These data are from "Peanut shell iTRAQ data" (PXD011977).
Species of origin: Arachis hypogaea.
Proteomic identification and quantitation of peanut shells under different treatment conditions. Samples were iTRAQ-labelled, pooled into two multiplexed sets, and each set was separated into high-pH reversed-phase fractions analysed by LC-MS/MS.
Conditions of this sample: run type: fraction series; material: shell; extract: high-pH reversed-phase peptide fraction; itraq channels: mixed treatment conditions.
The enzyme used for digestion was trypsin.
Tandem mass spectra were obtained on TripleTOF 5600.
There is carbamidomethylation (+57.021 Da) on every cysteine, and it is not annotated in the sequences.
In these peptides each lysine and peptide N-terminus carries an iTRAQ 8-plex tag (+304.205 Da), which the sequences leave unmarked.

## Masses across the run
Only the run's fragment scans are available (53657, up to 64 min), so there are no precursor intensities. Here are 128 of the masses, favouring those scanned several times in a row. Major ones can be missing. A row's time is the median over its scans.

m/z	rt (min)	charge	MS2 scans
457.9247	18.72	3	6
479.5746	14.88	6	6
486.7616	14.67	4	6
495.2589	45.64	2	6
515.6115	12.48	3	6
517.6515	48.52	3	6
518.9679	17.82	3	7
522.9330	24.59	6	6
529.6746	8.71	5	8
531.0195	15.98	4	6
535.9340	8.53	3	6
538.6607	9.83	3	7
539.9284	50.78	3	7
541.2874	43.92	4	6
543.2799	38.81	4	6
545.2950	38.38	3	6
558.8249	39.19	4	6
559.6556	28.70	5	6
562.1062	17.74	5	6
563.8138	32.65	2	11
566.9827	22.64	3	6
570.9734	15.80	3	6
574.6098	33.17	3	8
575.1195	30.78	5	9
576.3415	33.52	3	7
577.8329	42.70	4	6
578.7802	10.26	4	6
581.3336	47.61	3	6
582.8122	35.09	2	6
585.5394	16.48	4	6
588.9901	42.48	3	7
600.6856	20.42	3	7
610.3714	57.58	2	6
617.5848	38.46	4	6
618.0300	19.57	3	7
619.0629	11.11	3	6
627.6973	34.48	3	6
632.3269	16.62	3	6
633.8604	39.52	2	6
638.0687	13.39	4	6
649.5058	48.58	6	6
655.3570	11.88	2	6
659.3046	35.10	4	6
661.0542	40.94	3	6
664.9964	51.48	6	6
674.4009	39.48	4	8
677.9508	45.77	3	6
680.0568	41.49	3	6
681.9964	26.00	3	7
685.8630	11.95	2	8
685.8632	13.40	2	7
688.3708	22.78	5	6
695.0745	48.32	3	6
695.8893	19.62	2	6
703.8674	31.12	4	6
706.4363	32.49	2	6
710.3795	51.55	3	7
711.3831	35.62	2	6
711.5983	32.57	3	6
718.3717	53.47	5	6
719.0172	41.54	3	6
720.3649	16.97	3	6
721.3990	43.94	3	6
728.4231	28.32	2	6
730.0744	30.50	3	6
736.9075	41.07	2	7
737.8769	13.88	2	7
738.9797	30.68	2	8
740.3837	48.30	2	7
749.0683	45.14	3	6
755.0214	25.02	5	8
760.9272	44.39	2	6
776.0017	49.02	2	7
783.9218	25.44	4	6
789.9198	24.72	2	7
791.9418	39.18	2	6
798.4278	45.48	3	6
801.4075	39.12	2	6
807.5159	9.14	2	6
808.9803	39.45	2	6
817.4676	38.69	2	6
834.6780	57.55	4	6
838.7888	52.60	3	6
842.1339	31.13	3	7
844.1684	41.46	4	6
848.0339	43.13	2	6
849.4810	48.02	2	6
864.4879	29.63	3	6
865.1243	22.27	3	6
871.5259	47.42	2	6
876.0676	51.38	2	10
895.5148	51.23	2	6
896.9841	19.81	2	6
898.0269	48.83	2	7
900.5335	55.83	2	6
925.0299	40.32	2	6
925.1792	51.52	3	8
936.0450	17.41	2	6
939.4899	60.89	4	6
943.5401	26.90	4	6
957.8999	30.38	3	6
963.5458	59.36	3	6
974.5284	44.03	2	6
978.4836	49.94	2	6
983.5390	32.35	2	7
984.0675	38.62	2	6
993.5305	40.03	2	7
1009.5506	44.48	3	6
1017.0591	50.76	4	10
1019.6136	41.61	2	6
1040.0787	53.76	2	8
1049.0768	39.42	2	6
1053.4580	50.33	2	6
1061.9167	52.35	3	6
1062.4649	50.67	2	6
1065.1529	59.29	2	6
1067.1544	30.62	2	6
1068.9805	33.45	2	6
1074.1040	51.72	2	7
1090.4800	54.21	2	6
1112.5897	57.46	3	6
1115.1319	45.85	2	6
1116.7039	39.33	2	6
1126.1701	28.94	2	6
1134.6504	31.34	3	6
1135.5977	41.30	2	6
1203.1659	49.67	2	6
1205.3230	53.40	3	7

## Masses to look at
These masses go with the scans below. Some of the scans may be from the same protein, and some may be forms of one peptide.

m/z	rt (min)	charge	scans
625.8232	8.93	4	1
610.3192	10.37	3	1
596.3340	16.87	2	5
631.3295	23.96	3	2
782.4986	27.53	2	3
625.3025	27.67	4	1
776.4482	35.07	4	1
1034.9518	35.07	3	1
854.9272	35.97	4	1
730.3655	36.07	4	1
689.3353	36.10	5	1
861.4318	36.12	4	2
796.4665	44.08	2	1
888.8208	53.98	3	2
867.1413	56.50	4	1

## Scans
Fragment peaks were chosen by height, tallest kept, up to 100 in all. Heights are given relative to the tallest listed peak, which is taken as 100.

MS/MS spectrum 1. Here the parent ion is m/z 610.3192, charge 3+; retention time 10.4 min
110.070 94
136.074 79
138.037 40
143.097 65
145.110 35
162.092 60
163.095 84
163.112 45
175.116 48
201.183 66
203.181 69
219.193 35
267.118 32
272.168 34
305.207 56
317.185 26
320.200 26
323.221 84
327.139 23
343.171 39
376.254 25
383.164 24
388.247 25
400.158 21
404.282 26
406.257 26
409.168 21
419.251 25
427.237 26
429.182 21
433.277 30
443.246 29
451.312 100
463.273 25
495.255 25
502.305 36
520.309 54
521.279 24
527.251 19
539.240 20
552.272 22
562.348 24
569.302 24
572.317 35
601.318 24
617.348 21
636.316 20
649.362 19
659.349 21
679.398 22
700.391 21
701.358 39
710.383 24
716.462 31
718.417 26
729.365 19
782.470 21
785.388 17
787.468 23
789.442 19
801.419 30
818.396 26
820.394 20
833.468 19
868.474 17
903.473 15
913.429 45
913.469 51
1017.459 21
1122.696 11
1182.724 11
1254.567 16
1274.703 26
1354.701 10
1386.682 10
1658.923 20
What each peak is: 175.116: y1+, 272.168: y2+, 406.257: b1+, 520.309: b2+, 572.317: y5+, 617.348: b3+, 700.391: b4-H2O+, 701.358: y6+, 718.417: b4+, 913.429: y8+
Top hit: TNPTVVPDESVNPR, probability 0.90
From: Glycosyltransferase (Ahy_A03g016568, A0A445E3P5)

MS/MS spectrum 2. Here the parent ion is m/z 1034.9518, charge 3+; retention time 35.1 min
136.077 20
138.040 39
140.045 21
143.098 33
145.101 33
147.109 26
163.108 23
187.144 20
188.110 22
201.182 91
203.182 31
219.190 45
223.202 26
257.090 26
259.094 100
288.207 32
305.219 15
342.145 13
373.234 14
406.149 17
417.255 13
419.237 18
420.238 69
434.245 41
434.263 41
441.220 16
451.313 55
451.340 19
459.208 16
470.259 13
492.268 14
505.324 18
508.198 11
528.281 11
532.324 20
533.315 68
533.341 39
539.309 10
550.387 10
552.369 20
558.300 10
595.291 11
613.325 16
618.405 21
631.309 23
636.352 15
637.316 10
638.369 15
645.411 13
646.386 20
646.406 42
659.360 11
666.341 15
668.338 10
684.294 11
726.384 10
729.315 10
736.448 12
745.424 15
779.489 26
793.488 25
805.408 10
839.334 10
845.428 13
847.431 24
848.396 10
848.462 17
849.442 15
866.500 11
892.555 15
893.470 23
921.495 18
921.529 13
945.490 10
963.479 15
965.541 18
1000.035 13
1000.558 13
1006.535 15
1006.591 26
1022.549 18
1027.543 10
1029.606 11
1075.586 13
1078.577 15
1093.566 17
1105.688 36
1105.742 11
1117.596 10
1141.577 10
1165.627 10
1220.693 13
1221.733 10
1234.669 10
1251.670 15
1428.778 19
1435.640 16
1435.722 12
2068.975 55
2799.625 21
What each peak is: 420.238: b1+, 451.313: y1+, 505.324: a2+, 533.315: b2+, 552.369: y2+, 618.405: a3+, 646.406: b3+, 779.489: y4+, 793.488: b4+, 921.529: b5+, 1075.586: b7-H2O+, 1093.566: b7+, 1105.688: y7+, 1220.693: y17-NH3++, 1251.670: b9+
Top hit: DLIFQGDASISKNNVLNLTK, probability 0.99
From: Legume lectin domain-containing protein (Ahy_A07g036504, A0A445CGB9)

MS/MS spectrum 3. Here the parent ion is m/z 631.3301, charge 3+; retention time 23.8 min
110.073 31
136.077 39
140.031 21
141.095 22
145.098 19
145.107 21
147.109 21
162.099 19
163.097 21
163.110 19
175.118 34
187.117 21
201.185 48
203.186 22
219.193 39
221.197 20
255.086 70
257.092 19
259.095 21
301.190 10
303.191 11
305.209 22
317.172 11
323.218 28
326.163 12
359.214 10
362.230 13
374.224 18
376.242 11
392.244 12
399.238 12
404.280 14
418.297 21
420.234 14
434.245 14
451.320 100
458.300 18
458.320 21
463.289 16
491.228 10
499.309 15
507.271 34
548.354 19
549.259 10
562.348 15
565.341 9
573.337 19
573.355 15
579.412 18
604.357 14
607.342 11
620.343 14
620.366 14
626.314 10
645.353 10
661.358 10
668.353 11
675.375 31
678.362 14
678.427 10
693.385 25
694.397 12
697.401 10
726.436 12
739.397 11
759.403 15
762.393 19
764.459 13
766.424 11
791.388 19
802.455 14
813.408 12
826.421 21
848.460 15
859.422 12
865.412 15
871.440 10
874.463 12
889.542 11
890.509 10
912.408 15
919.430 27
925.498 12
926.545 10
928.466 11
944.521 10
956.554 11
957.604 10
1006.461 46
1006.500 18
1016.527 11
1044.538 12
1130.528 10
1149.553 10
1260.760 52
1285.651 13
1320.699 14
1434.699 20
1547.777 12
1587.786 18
What each peak is: 175.118: y1+, 392.244: b1+, 458.300: y4+, 507.271: b2+, 573.337: y5+, 620.366: b3+, 693.385: y12++, 759.403: y7+, 848.460: b5+, 1044.538: y9+, 1434.699: b10+, 1547.777: b11+
Top hit: SDLLDREADDLAVR, probability 0.90
From: RRM domain-containing protein (Ahy_B04g069197, A0A444ZBX1)

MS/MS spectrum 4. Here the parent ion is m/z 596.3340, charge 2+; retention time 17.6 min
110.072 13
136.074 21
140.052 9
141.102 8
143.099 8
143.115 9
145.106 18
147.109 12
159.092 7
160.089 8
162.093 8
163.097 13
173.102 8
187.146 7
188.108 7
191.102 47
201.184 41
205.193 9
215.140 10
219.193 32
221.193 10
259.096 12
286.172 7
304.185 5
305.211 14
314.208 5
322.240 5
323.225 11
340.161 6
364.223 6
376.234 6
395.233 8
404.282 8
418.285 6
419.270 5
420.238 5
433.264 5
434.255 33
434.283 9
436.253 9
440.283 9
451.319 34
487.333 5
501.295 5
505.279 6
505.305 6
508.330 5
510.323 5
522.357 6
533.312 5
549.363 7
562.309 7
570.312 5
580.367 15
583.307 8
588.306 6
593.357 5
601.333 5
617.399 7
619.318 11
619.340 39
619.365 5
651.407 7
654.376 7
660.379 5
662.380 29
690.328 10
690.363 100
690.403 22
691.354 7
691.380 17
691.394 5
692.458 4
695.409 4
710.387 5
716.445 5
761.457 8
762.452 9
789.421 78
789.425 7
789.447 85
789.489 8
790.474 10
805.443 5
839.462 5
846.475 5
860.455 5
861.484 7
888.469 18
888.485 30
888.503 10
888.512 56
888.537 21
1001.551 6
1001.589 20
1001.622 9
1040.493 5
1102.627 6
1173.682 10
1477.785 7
What each peak is: 191.102: y2+, 286.172: y3-H2O+, 304.185: y3+, 305.211: intact tag, 314.208: internal VLT, 434.255: b1+, 562.309: b3+, 601.333: b4-H2O+, 619.340: b4+, 690.363: b5+, 789.447: b6+, 888.512: b7+, 1001.589: b8+, 1102.627: b9+
Top hit: EAGGAVVLTA, probability 0.99
From: Large ribosomal subunit protein uL15/eL18 domain-containing protein (Ahy_B01g054336, A0A445ATT4)

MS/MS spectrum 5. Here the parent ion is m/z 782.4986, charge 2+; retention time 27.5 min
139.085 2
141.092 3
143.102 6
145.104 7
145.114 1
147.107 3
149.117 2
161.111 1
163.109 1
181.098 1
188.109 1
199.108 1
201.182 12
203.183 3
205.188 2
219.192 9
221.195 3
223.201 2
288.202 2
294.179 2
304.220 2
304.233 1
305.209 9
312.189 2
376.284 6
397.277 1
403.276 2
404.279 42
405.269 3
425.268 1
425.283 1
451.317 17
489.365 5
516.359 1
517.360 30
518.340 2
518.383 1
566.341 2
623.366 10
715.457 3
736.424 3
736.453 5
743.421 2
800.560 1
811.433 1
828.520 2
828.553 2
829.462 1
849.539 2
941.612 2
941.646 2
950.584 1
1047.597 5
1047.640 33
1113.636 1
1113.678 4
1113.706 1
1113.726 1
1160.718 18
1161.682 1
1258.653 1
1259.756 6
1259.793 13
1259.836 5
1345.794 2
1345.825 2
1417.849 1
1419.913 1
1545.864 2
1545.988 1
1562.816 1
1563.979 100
What each peak is: 181.098: internal PT-H2O, 199.108: internal PT, 294.179: internal LPT-H2O, 312.189: internal LPT, 376.284: a1+, 404.279: b1+, 425.268: y5++, 451.317: y1+, 489.365: a2+, 517.360: b2+, 566.341: y2+, 623.366: y3+, 715.457: b4+, 736.453: y4+, 828.553: b5+, 849.539: y5+, 941.646: b6+, 950.584: y6+, 1047.640: y7+, 1113.678: b8+, 1160.718: y8+
Top hit: VLPTIIGDK, probability 0.99
From: Gamma carbonic anhydrase 1 (Ahy_B06g086132, A0A444YWV3)

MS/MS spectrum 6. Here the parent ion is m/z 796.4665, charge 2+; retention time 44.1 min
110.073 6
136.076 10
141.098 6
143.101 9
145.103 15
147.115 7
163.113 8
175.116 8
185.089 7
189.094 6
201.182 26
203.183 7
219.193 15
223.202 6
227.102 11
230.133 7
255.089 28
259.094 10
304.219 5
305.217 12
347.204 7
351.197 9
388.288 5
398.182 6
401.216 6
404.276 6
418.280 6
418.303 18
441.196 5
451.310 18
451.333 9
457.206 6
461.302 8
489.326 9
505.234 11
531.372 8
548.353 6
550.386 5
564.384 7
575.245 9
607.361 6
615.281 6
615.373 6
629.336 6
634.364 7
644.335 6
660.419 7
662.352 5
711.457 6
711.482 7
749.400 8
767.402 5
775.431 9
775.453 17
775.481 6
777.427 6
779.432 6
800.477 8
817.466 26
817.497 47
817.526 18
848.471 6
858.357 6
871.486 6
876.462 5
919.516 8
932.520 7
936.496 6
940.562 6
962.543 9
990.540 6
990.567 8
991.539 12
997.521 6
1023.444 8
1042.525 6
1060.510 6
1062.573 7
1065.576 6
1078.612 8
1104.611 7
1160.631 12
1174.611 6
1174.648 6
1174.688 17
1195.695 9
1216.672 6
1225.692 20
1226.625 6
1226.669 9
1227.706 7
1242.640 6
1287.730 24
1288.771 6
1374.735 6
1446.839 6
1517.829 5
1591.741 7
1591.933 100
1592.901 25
What each peak is: 136.076: Y immonium, 175.116: y1+, 418.303: b1+, 531.372: b2+, 607.361: y5+, 660.419: b3+, 775.453: b4+, 800.477: y7-NH3+, 817.497: y7+, 932.520: y8+, 1174.648: y10+, 1591.933: precursor+
Top hit: LLEDPLYLGVR, probability 0.90
From: Malic enzyme (Ahy_B04g071946, A0A444ZM03)

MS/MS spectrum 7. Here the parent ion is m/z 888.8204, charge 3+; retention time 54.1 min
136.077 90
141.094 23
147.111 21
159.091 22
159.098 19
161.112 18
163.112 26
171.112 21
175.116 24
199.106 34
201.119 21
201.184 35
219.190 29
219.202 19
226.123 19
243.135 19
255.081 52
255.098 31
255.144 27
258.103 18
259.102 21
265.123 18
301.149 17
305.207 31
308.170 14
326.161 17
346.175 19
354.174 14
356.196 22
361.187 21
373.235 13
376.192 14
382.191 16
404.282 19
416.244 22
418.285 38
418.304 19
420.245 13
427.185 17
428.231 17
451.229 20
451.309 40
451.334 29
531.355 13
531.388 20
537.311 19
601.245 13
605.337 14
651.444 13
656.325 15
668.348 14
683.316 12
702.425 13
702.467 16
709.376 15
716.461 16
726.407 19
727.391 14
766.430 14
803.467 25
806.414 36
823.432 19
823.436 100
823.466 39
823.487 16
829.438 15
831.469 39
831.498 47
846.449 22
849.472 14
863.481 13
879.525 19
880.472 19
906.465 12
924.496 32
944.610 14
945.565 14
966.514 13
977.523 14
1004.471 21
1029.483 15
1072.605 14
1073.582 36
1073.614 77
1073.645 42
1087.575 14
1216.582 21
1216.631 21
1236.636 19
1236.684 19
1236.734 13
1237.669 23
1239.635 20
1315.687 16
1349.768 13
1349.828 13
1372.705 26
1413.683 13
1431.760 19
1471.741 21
What each peak is: 136.077: Y immonium, 175.116: y1+, 356.196: y3-NH3+, 418.304: b1+, 451.229: internal PPQQ, 531.388: b2+, 709.376: y6-NH3+, 726.407: y6+, 806.414: y7-NH3+, 823.436: y7+, 831.498: b5+, 906.465: y8-H2O+, 924.496: y8+, 1073.614: b7+, 1087.575: y9+, 1216.582: y10+, 1236.684: b8+, 1315.687: y11+, 1349.768: b9+
Top hit: ILGNEIEYLVEYTPPQQPTR, probability 0.99
From: Mitochondrial glycoprotein (Ahy_B06g085656, A0A444YV84)

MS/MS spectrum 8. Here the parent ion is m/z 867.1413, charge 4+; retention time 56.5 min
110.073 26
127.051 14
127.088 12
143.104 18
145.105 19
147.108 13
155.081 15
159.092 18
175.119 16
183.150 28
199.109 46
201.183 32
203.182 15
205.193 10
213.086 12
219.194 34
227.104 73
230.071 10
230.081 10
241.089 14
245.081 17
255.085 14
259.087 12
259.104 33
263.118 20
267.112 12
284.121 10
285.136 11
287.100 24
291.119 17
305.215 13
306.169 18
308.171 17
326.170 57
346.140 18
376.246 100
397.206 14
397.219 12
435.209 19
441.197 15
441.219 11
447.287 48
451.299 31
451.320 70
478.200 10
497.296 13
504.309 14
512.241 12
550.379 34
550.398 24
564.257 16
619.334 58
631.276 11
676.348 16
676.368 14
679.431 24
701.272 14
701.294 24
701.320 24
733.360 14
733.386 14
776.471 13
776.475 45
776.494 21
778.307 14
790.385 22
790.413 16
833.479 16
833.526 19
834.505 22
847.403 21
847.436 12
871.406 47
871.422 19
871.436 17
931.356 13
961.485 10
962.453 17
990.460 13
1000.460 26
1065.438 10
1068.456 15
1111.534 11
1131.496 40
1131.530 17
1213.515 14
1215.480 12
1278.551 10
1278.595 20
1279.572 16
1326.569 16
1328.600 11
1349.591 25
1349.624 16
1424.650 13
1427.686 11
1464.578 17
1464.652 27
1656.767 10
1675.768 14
What each peak is: 110.073: H immonium, 175.119: y1+, 287.100: internal GN[Deamidated]N, 305.215: intact tag, 308.171: internal GIH, 326.170: internal IDP, 376.246: b1+, 397.206: internal PLDA, 435.209: y3+, 441.197: internal DPLD, 447.287: b2+, 504.309: b3+, 619.334: b4+, 631.276: y10-NH3++, 676.348: b5+, 701.294: y5+, 733.386: b6+, 790.413: b7+, 847.436: b8+, 871.406: y7+, 962.453: b9+, 1000.460: y8+, 1131.496: y9+, 1278.551: y10+, 1349.591: y11+, 1464.652: y12+, 1656.767: y14-H2O+
Top hit: AAGDGGGGN[Deamidated]NGGDEEIDPLDAFMEGIHEEMR, probability 0.50; or AAGDGGGGNN[Deamidated]GGDEEIDPLDAFMEGIHEEMR, probability 0.25; or AAGDGGGGNNGGDEEIDPLDAFMEGIHEEMR via the M+1 peak, probability 0.10
From: RNA helicase (Ahy_A06g027130, A0A445CMR5)

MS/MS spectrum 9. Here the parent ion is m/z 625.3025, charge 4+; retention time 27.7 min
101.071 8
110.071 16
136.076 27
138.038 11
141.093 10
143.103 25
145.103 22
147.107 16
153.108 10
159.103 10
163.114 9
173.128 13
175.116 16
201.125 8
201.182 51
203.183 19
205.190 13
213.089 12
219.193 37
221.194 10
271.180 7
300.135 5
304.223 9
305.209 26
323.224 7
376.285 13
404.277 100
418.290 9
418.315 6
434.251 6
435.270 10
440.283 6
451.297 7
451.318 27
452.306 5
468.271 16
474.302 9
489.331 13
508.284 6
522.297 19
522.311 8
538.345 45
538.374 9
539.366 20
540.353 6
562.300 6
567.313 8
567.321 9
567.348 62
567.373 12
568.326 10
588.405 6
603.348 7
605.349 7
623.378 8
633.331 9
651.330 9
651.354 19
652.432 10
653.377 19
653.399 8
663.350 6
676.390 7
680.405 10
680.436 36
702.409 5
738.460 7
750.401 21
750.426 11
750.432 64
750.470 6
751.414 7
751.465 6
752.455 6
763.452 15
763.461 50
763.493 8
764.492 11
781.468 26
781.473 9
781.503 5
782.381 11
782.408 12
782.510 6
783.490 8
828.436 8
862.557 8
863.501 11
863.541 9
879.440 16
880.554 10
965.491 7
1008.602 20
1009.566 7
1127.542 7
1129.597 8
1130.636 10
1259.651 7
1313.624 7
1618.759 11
What each peak is: 136.076: Y immonium, 175.116: y1+, 271.180: y2-NH3+, 305.209: intact tag, 435.270: y3+, 440.283: a1+, 468.271: b1+, 522.297: y4+, 633.331: y5-H2O+, 651.354: y5+, 782.381: y6+, 879.440: y7+, 1130.636: b4+, 1259.651: b5+, 1618.759: b8+
Top hit: YKDDEEDDPMESFLR via the M+1 peak, probability 0.90
From: RNA helicase (Ahy_A06g027130, A0A445CMR5)

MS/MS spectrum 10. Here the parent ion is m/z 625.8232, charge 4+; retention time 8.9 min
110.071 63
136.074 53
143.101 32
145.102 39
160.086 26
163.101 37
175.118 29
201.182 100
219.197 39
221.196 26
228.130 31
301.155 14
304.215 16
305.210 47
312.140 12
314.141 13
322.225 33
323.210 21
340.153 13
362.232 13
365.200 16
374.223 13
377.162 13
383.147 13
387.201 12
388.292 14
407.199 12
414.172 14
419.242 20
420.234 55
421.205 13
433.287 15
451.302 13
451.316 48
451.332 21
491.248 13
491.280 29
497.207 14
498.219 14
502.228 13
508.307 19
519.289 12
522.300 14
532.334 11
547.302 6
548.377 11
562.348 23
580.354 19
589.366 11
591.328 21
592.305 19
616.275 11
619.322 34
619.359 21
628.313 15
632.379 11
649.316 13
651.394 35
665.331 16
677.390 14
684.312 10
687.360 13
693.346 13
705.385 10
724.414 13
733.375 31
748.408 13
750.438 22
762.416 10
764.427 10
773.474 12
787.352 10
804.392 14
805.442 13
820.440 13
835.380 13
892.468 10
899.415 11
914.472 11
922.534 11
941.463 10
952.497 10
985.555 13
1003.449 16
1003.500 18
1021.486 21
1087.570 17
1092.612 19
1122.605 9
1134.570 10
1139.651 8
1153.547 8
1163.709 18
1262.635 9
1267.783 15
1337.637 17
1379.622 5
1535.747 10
What each peak is: 305.210: intact tag, 420.234: b1+, 451.316: y1+, 491.280: b2+, 562.348: y2-H2O+, 580.354: y2+, 651.394: y3+, 705.385: a4+, 733.375: b4+, 762.416: y4-NH3+, 1021.486: b7+, 1122.605: y8-NH3+, 1134.570: b8+, 1262.635: b9+
Top hit: DAQNSNSIQVATSTQAEK, probability 0.99
From: DUF4005 domain-containing protein (Ahy_B05g077878, A0A444Z5S4)

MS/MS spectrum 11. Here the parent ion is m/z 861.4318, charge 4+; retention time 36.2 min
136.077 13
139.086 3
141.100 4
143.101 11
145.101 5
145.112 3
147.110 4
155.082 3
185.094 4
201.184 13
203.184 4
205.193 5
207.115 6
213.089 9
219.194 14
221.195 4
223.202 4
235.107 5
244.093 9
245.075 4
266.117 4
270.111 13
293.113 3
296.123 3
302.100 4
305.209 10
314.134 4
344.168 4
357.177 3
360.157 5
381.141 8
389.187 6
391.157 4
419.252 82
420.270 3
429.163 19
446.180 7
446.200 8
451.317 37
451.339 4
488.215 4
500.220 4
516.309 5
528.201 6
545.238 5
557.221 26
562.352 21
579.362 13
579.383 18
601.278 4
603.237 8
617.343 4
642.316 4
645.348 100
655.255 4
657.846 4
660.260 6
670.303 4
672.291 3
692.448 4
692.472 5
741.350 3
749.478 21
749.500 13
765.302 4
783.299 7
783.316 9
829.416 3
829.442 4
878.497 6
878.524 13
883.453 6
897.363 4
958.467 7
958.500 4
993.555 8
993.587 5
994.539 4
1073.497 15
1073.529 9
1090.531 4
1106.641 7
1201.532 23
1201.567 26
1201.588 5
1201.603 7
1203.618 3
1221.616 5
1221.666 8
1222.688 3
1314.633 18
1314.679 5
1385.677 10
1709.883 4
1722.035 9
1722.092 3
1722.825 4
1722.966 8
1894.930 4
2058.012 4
What each peak is: 136.077: Y immonium, 155.082: internal GP, 185.094: internal PS, 207.115: internal AY-CO, 213.089: internal PD, 235.107: internal AY, 244.093: internal DQ, 245.075: internal ED, 270.111: internal GPD, 293.113: internal YE, 296.123: internal EPS-H2O, 302.100: internal DEG, 314.134: internal EPS, 357.177: internal DQI, 360.157: internal PDF, 419.252: b1+, 429.163: internal PSED, 451.317: y1+, 488.215: internal PDFQ, 516.309: b2+, 557.221: internal PSEDQ, 562.352: y2-NH3+, 579.383: y2+, 603.237: internal PDFQD, 645.348: b3+, 655.255: internal PEPSED, 670.303: internal PSEDQI, 692.472: y3+, 749.478: y4+, 829.442: b5+, 878.524: y5+, 883.453: y13++, 958.467: b6+, 993.555: y6+, 1073.497: b7+, 1106.641: y7+, 1201.567: b8+, 1221.666: y8+, 1314.633: b9+, 1385.677: b10+, 1894.930: y14+, 2058.012: y15+
Top hit: NPEPSEDQIAYEGPDFQDLDEGLQK, probability 0.99
From: Mitochondrial glycoprotein (Ahy_B07g087860, A0A444YD64)

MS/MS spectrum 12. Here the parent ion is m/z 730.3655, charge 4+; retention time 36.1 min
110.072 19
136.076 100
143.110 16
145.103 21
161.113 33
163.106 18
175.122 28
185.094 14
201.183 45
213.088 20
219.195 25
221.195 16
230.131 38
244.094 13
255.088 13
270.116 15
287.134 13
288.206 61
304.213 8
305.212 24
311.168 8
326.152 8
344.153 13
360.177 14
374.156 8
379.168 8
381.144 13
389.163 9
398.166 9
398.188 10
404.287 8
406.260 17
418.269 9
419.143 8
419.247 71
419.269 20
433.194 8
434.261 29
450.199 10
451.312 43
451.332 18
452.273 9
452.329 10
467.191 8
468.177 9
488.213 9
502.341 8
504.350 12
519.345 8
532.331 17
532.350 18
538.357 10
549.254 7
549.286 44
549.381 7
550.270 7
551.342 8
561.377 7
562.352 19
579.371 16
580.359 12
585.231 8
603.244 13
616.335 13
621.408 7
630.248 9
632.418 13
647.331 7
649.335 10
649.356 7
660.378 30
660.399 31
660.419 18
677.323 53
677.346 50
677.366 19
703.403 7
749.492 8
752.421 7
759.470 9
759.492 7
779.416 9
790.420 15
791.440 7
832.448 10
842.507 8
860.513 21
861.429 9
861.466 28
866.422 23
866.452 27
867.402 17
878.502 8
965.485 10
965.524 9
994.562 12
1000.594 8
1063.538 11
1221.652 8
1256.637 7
Compared with scan 11, this peptide measures about 524.27 Da lighter. The peaks in common include that scan's y1+, y2+, y4+ and y8+.
What each peak is: 136.076: Y immonium, 305.212: intact tag, 406.260: a1+, 434.261: b1+, 451.312: y1+, 488.213: internal PDFQ, 549.286: b2+, 562.352: y2-NH3+, 579.371: y2+, 603.244: internal PDFQD, 649.356: a3+, 677.346: b3+, 749.492: y4+, 790.420: b4+, 860.513: y5-H2O+, 861.466: b5+, 1221.652: y8+
Top hit: EDQIAYEGPDFQDLDEGLQK, probability 0.90
From: Mitochondrial glycoprotein (Ahy_B07g087860, A0A444YD64)

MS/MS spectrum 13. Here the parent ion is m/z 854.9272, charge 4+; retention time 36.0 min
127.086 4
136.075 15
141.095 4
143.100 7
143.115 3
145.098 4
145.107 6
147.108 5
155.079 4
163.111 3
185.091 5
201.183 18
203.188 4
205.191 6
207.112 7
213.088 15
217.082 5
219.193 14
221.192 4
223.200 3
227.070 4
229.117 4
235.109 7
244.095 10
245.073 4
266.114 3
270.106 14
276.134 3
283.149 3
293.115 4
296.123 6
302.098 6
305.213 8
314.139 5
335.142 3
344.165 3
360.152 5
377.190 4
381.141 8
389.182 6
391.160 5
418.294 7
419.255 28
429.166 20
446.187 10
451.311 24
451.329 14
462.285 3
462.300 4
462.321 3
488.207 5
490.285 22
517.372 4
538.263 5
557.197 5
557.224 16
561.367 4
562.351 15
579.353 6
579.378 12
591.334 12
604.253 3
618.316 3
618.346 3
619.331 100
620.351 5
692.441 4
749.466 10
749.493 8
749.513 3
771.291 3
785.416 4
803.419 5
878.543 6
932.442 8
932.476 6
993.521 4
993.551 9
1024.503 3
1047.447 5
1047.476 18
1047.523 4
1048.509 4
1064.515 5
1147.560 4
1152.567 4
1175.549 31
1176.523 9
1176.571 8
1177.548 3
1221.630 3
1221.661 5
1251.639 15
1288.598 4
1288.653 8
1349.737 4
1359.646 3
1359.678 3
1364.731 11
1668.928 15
Against scan 12, this peptide measures about 498.25 Da heavier. Shared peaks include that scan's y1+, y2+, y4+ and y8+. Shifted by that mass: that scan's b4+ to 1288.653 (b9+ here).
What each peak is: 136.075: Y immonium, 185.091: internal PS, 207.112: internal AY-CO, 213.088: internal PD, 217.082: internal SE, 229.117: internal DL, 235.109: internal AY, 244.095: internal DQ, 270.106: internal GPD, 276.134: internal FQ, 293.115: internal YE, 302.098: internal DEG, 305.213: intact tag, 360.152: internal PDF, 391.160: internal DFQ, 419.255: b1+, 451.311: y1+, 462.300: a2+, 490.285: b2+, 557.224: internal PSEDQ, 561.367: y2-H2O+, 562.351: y2-NH3+, 579.378: y2+, 591.334: a3+, 619.331: b3+, 749.493: y4+, 785.416: b5-H2O+, 803.419: b5+, 932.476: b6+, 993.551: y6+, 1047.476: b7+, 1175.549: b8+, 1176.571: y18-H2O++, 1221.661: y8+, 1288.653: b9+, 1349.737: y9+, 1359.678: b10+
Top hit: NAEPSEDQIAYEGPDFQDLDEGLQK, probability 0.99
From: a variant or close relative of Mitochondrial glycoprotein (Ahy_B07g087860, A0A444YD64)

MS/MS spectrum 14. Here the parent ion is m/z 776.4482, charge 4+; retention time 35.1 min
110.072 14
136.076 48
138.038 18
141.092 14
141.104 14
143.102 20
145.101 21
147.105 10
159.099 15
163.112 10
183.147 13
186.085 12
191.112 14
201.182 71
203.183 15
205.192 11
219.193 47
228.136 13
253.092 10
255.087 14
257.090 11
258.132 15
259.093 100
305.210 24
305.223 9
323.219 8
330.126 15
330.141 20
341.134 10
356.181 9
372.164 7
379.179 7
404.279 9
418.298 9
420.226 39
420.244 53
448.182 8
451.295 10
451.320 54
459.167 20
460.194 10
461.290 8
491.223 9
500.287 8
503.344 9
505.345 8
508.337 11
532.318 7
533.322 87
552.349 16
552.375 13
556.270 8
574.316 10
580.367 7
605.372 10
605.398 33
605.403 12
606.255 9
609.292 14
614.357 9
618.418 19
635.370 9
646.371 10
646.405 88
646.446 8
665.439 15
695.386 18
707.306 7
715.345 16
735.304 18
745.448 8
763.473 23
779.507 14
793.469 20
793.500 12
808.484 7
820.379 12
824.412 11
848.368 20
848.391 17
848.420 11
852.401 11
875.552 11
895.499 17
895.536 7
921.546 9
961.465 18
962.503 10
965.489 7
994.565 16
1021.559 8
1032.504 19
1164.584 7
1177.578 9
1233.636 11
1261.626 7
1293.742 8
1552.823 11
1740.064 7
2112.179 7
Same neutral mass as scan 2, in a different charge state and at about the same time. The peaks in common include that scan's b1+, b2+, b3+, b4+, b5+, y1+, y2+ and y4+.
What each peak is: 420.244: b1+, 451.320: y1+, 533.322: b2+, 552.375: y2+, 580.367: y10+++, 618.418: a3+, 646.405: b3+, 665.439: y3+, 779.507: y4+, 793.469: b4+, 875.552: y5-NH3+, 921.546: b5+, 1233.636: b9-H2O+, 2112.179: b14+
Top hit: DLIFQGDASISKNNVLNLTK, probability 0.99
From: Legume lectin domain-containing protein (Ahy_A07g036504, A0A445CGB9)

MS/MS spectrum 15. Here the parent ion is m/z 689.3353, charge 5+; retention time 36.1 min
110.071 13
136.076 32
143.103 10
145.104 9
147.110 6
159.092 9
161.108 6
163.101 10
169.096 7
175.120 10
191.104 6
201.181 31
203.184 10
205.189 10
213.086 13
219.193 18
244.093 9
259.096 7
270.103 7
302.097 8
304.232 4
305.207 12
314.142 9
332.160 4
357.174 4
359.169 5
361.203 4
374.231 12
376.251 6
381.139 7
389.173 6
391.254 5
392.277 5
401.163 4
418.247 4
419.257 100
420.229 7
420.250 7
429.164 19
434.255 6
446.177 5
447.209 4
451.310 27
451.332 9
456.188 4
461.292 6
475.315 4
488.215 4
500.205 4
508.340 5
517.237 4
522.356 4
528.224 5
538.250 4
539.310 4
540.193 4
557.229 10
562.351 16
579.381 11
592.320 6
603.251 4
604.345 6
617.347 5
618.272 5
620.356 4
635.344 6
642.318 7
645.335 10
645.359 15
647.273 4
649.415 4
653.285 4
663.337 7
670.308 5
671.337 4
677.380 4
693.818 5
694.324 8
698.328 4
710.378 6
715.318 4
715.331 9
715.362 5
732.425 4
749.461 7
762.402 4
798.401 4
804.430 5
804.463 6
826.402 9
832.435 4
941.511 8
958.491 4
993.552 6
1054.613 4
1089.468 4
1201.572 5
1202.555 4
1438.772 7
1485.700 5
The same neutral mass as scan 11, in a different charge state and at about the same time. Shared peaks include scan 11's b1+, b3+, b8+, y1+, y2+ and y6+.
What each peak is: 136.076: Y immonium, 391.254: a1+, 419.257: b1+, 429.164: internal PSED, 451.310: y1+, 488.215: internal PDFQ, 562.351: y2-NH3+, 579.381: y2+, 617.347: a3+, 645.359: b3+, 670.308: internal PSEDQI, 958.491: b6+, 993.552: y6+, 1201.572: b8+
Top hit: NPEPSEDQIAYEGPDFQDLDEGLQK, probability 0.90
From: Mitochondrial glycoprotein (Ahy_B07g087860, A0A444YD64)

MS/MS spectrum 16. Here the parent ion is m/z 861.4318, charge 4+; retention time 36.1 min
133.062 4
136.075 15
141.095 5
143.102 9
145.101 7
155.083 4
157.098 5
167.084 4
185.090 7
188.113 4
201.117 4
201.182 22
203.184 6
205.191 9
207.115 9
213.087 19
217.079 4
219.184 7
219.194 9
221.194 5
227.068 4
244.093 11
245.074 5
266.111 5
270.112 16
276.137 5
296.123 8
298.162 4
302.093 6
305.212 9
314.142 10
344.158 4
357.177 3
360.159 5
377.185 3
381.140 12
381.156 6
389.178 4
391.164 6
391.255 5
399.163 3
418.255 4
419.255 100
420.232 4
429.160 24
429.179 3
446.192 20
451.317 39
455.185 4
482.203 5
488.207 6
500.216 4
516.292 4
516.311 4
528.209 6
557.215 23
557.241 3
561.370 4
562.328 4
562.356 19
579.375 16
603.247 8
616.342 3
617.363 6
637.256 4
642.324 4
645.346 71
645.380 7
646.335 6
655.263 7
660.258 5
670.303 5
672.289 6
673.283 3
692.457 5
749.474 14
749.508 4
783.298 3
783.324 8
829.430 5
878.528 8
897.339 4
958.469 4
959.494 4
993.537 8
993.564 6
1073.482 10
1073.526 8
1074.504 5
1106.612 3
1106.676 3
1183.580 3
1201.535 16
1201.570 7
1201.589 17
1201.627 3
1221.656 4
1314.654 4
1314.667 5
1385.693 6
The same precursor as scan 11 and at about the same time. Shared peaks include that scan's b10+, y1+, y2+, y3+, y4+, y5+, y6+ and y8+.
What each peak is: 136.075: Y immonium, 305.212: intact tag, 357.177: internal DQI, 391.255: a1+, 419.255: b1+, 429.160: internal PSED, 451.317: y1+, 516.311: b2+, 557.215: internal PSEDQ, 562.356: y2-NH3+, 579.375: y2+, 617.363: a3+, 645.346: b3+, 670.303: internal PSEDQI, 692.457: y3+, 749.474: y4+, 829.430: b5+, 878.528: y5+, 958.469: b6+, 993.564: y6+, 1073.526: b7+, 1201.570: b8+, 1221.656: y8+, 1314.654: b9+, 1385.693: b10+
Top hit: NPEPSEDQIAYEGPDFQDLDEGLQK, probability 0.99
From: Mitochondrial glycoprotein (Ahy_B07g087860, A0A444YD64)

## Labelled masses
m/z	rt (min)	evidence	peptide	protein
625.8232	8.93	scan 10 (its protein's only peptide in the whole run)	DAQNSNSIQVATSTQAEK	DUF4005 domain-containing protein (A0A444Z5S4) (rests on one peptide)
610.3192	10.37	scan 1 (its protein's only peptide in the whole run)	TNPTVVPDESVNPR	Glycosyltransferase (A0A445E3P5) (rests on one peptide)
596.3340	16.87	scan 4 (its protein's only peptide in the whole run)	EAGGAVVLTA	Large ribosomal subunit protein uL15/eL18 domain-containing protein (A0A445ATT4) (rests on one peptide)
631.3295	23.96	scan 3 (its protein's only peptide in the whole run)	SDLLDREADDLAVR	RRM domain-containing protein (A0A444ZBX1) (rests on one peptide)
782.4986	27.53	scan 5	VLPTIIGDK	Gamma carbonic anhydrase 1 (A0A444YWV3)
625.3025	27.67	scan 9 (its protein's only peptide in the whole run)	YKDDEEDDPMESFLR via the M+1 peak	RNA helicase (A0A445CMR5) (rests on one peptide)
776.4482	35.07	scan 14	DLIFQGDASISKNNVLNLTK	Legume lectin domain-containing protein (A0A445CGB9)
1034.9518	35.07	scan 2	DLIFQGDASISKNNVLNLTK	Legume lectin domain-containing protein (A0A445CGB9)
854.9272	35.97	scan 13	NAEPSEDQIAYEGPDFQDLDEGLQK	a variant or close relative of Mitochondrial glycoprotein (A0A444YD64)
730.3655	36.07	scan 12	EDQIAYEGPDFQDLDEGLQK	Mitochondrial glycoprotein (A0A444YD64)
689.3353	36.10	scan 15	NPEPSEDQIAYEGPDFQDLDEGLQK	Mitochondrial glycoprotein (A0A444YD64)
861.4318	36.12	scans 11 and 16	NPEPSEDQIAYEGPDFQDLDEGLQK	Mitochondrial glycoprotein (A0A444YD64)
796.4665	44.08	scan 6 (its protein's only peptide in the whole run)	LLEDPLYLGVR	Malic enzyme (A0A444ZM03) (rests on one peptide)
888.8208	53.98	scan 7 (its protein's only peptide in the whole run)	ILGNEIEYLVEYTPPQQPTR	Mitochondrial glycoprotein (A0A444YV84) (rests on one peptide)
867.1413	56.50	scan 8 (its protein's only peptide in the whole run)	AAGDGGGGN[Deamidated]NGGDEEIDPLDAFMEGIHEEMR (uncertain)	RNA helicase (A0A445CMR5) (rests on one peptide)

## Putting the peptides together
- Scans 8 and 9: 2 peptides of RNA helicase (Ahy_A06g027130, A0A445CMR5). These scans cover residues 65-95 and 110-124 of its 780 residues.
- Scans 11, 12, 13, 15 and 16: 3 peptides of Mitochondrial glycoprotein (Ahy_B07g087860, A0A444YD64) or of its close relatives.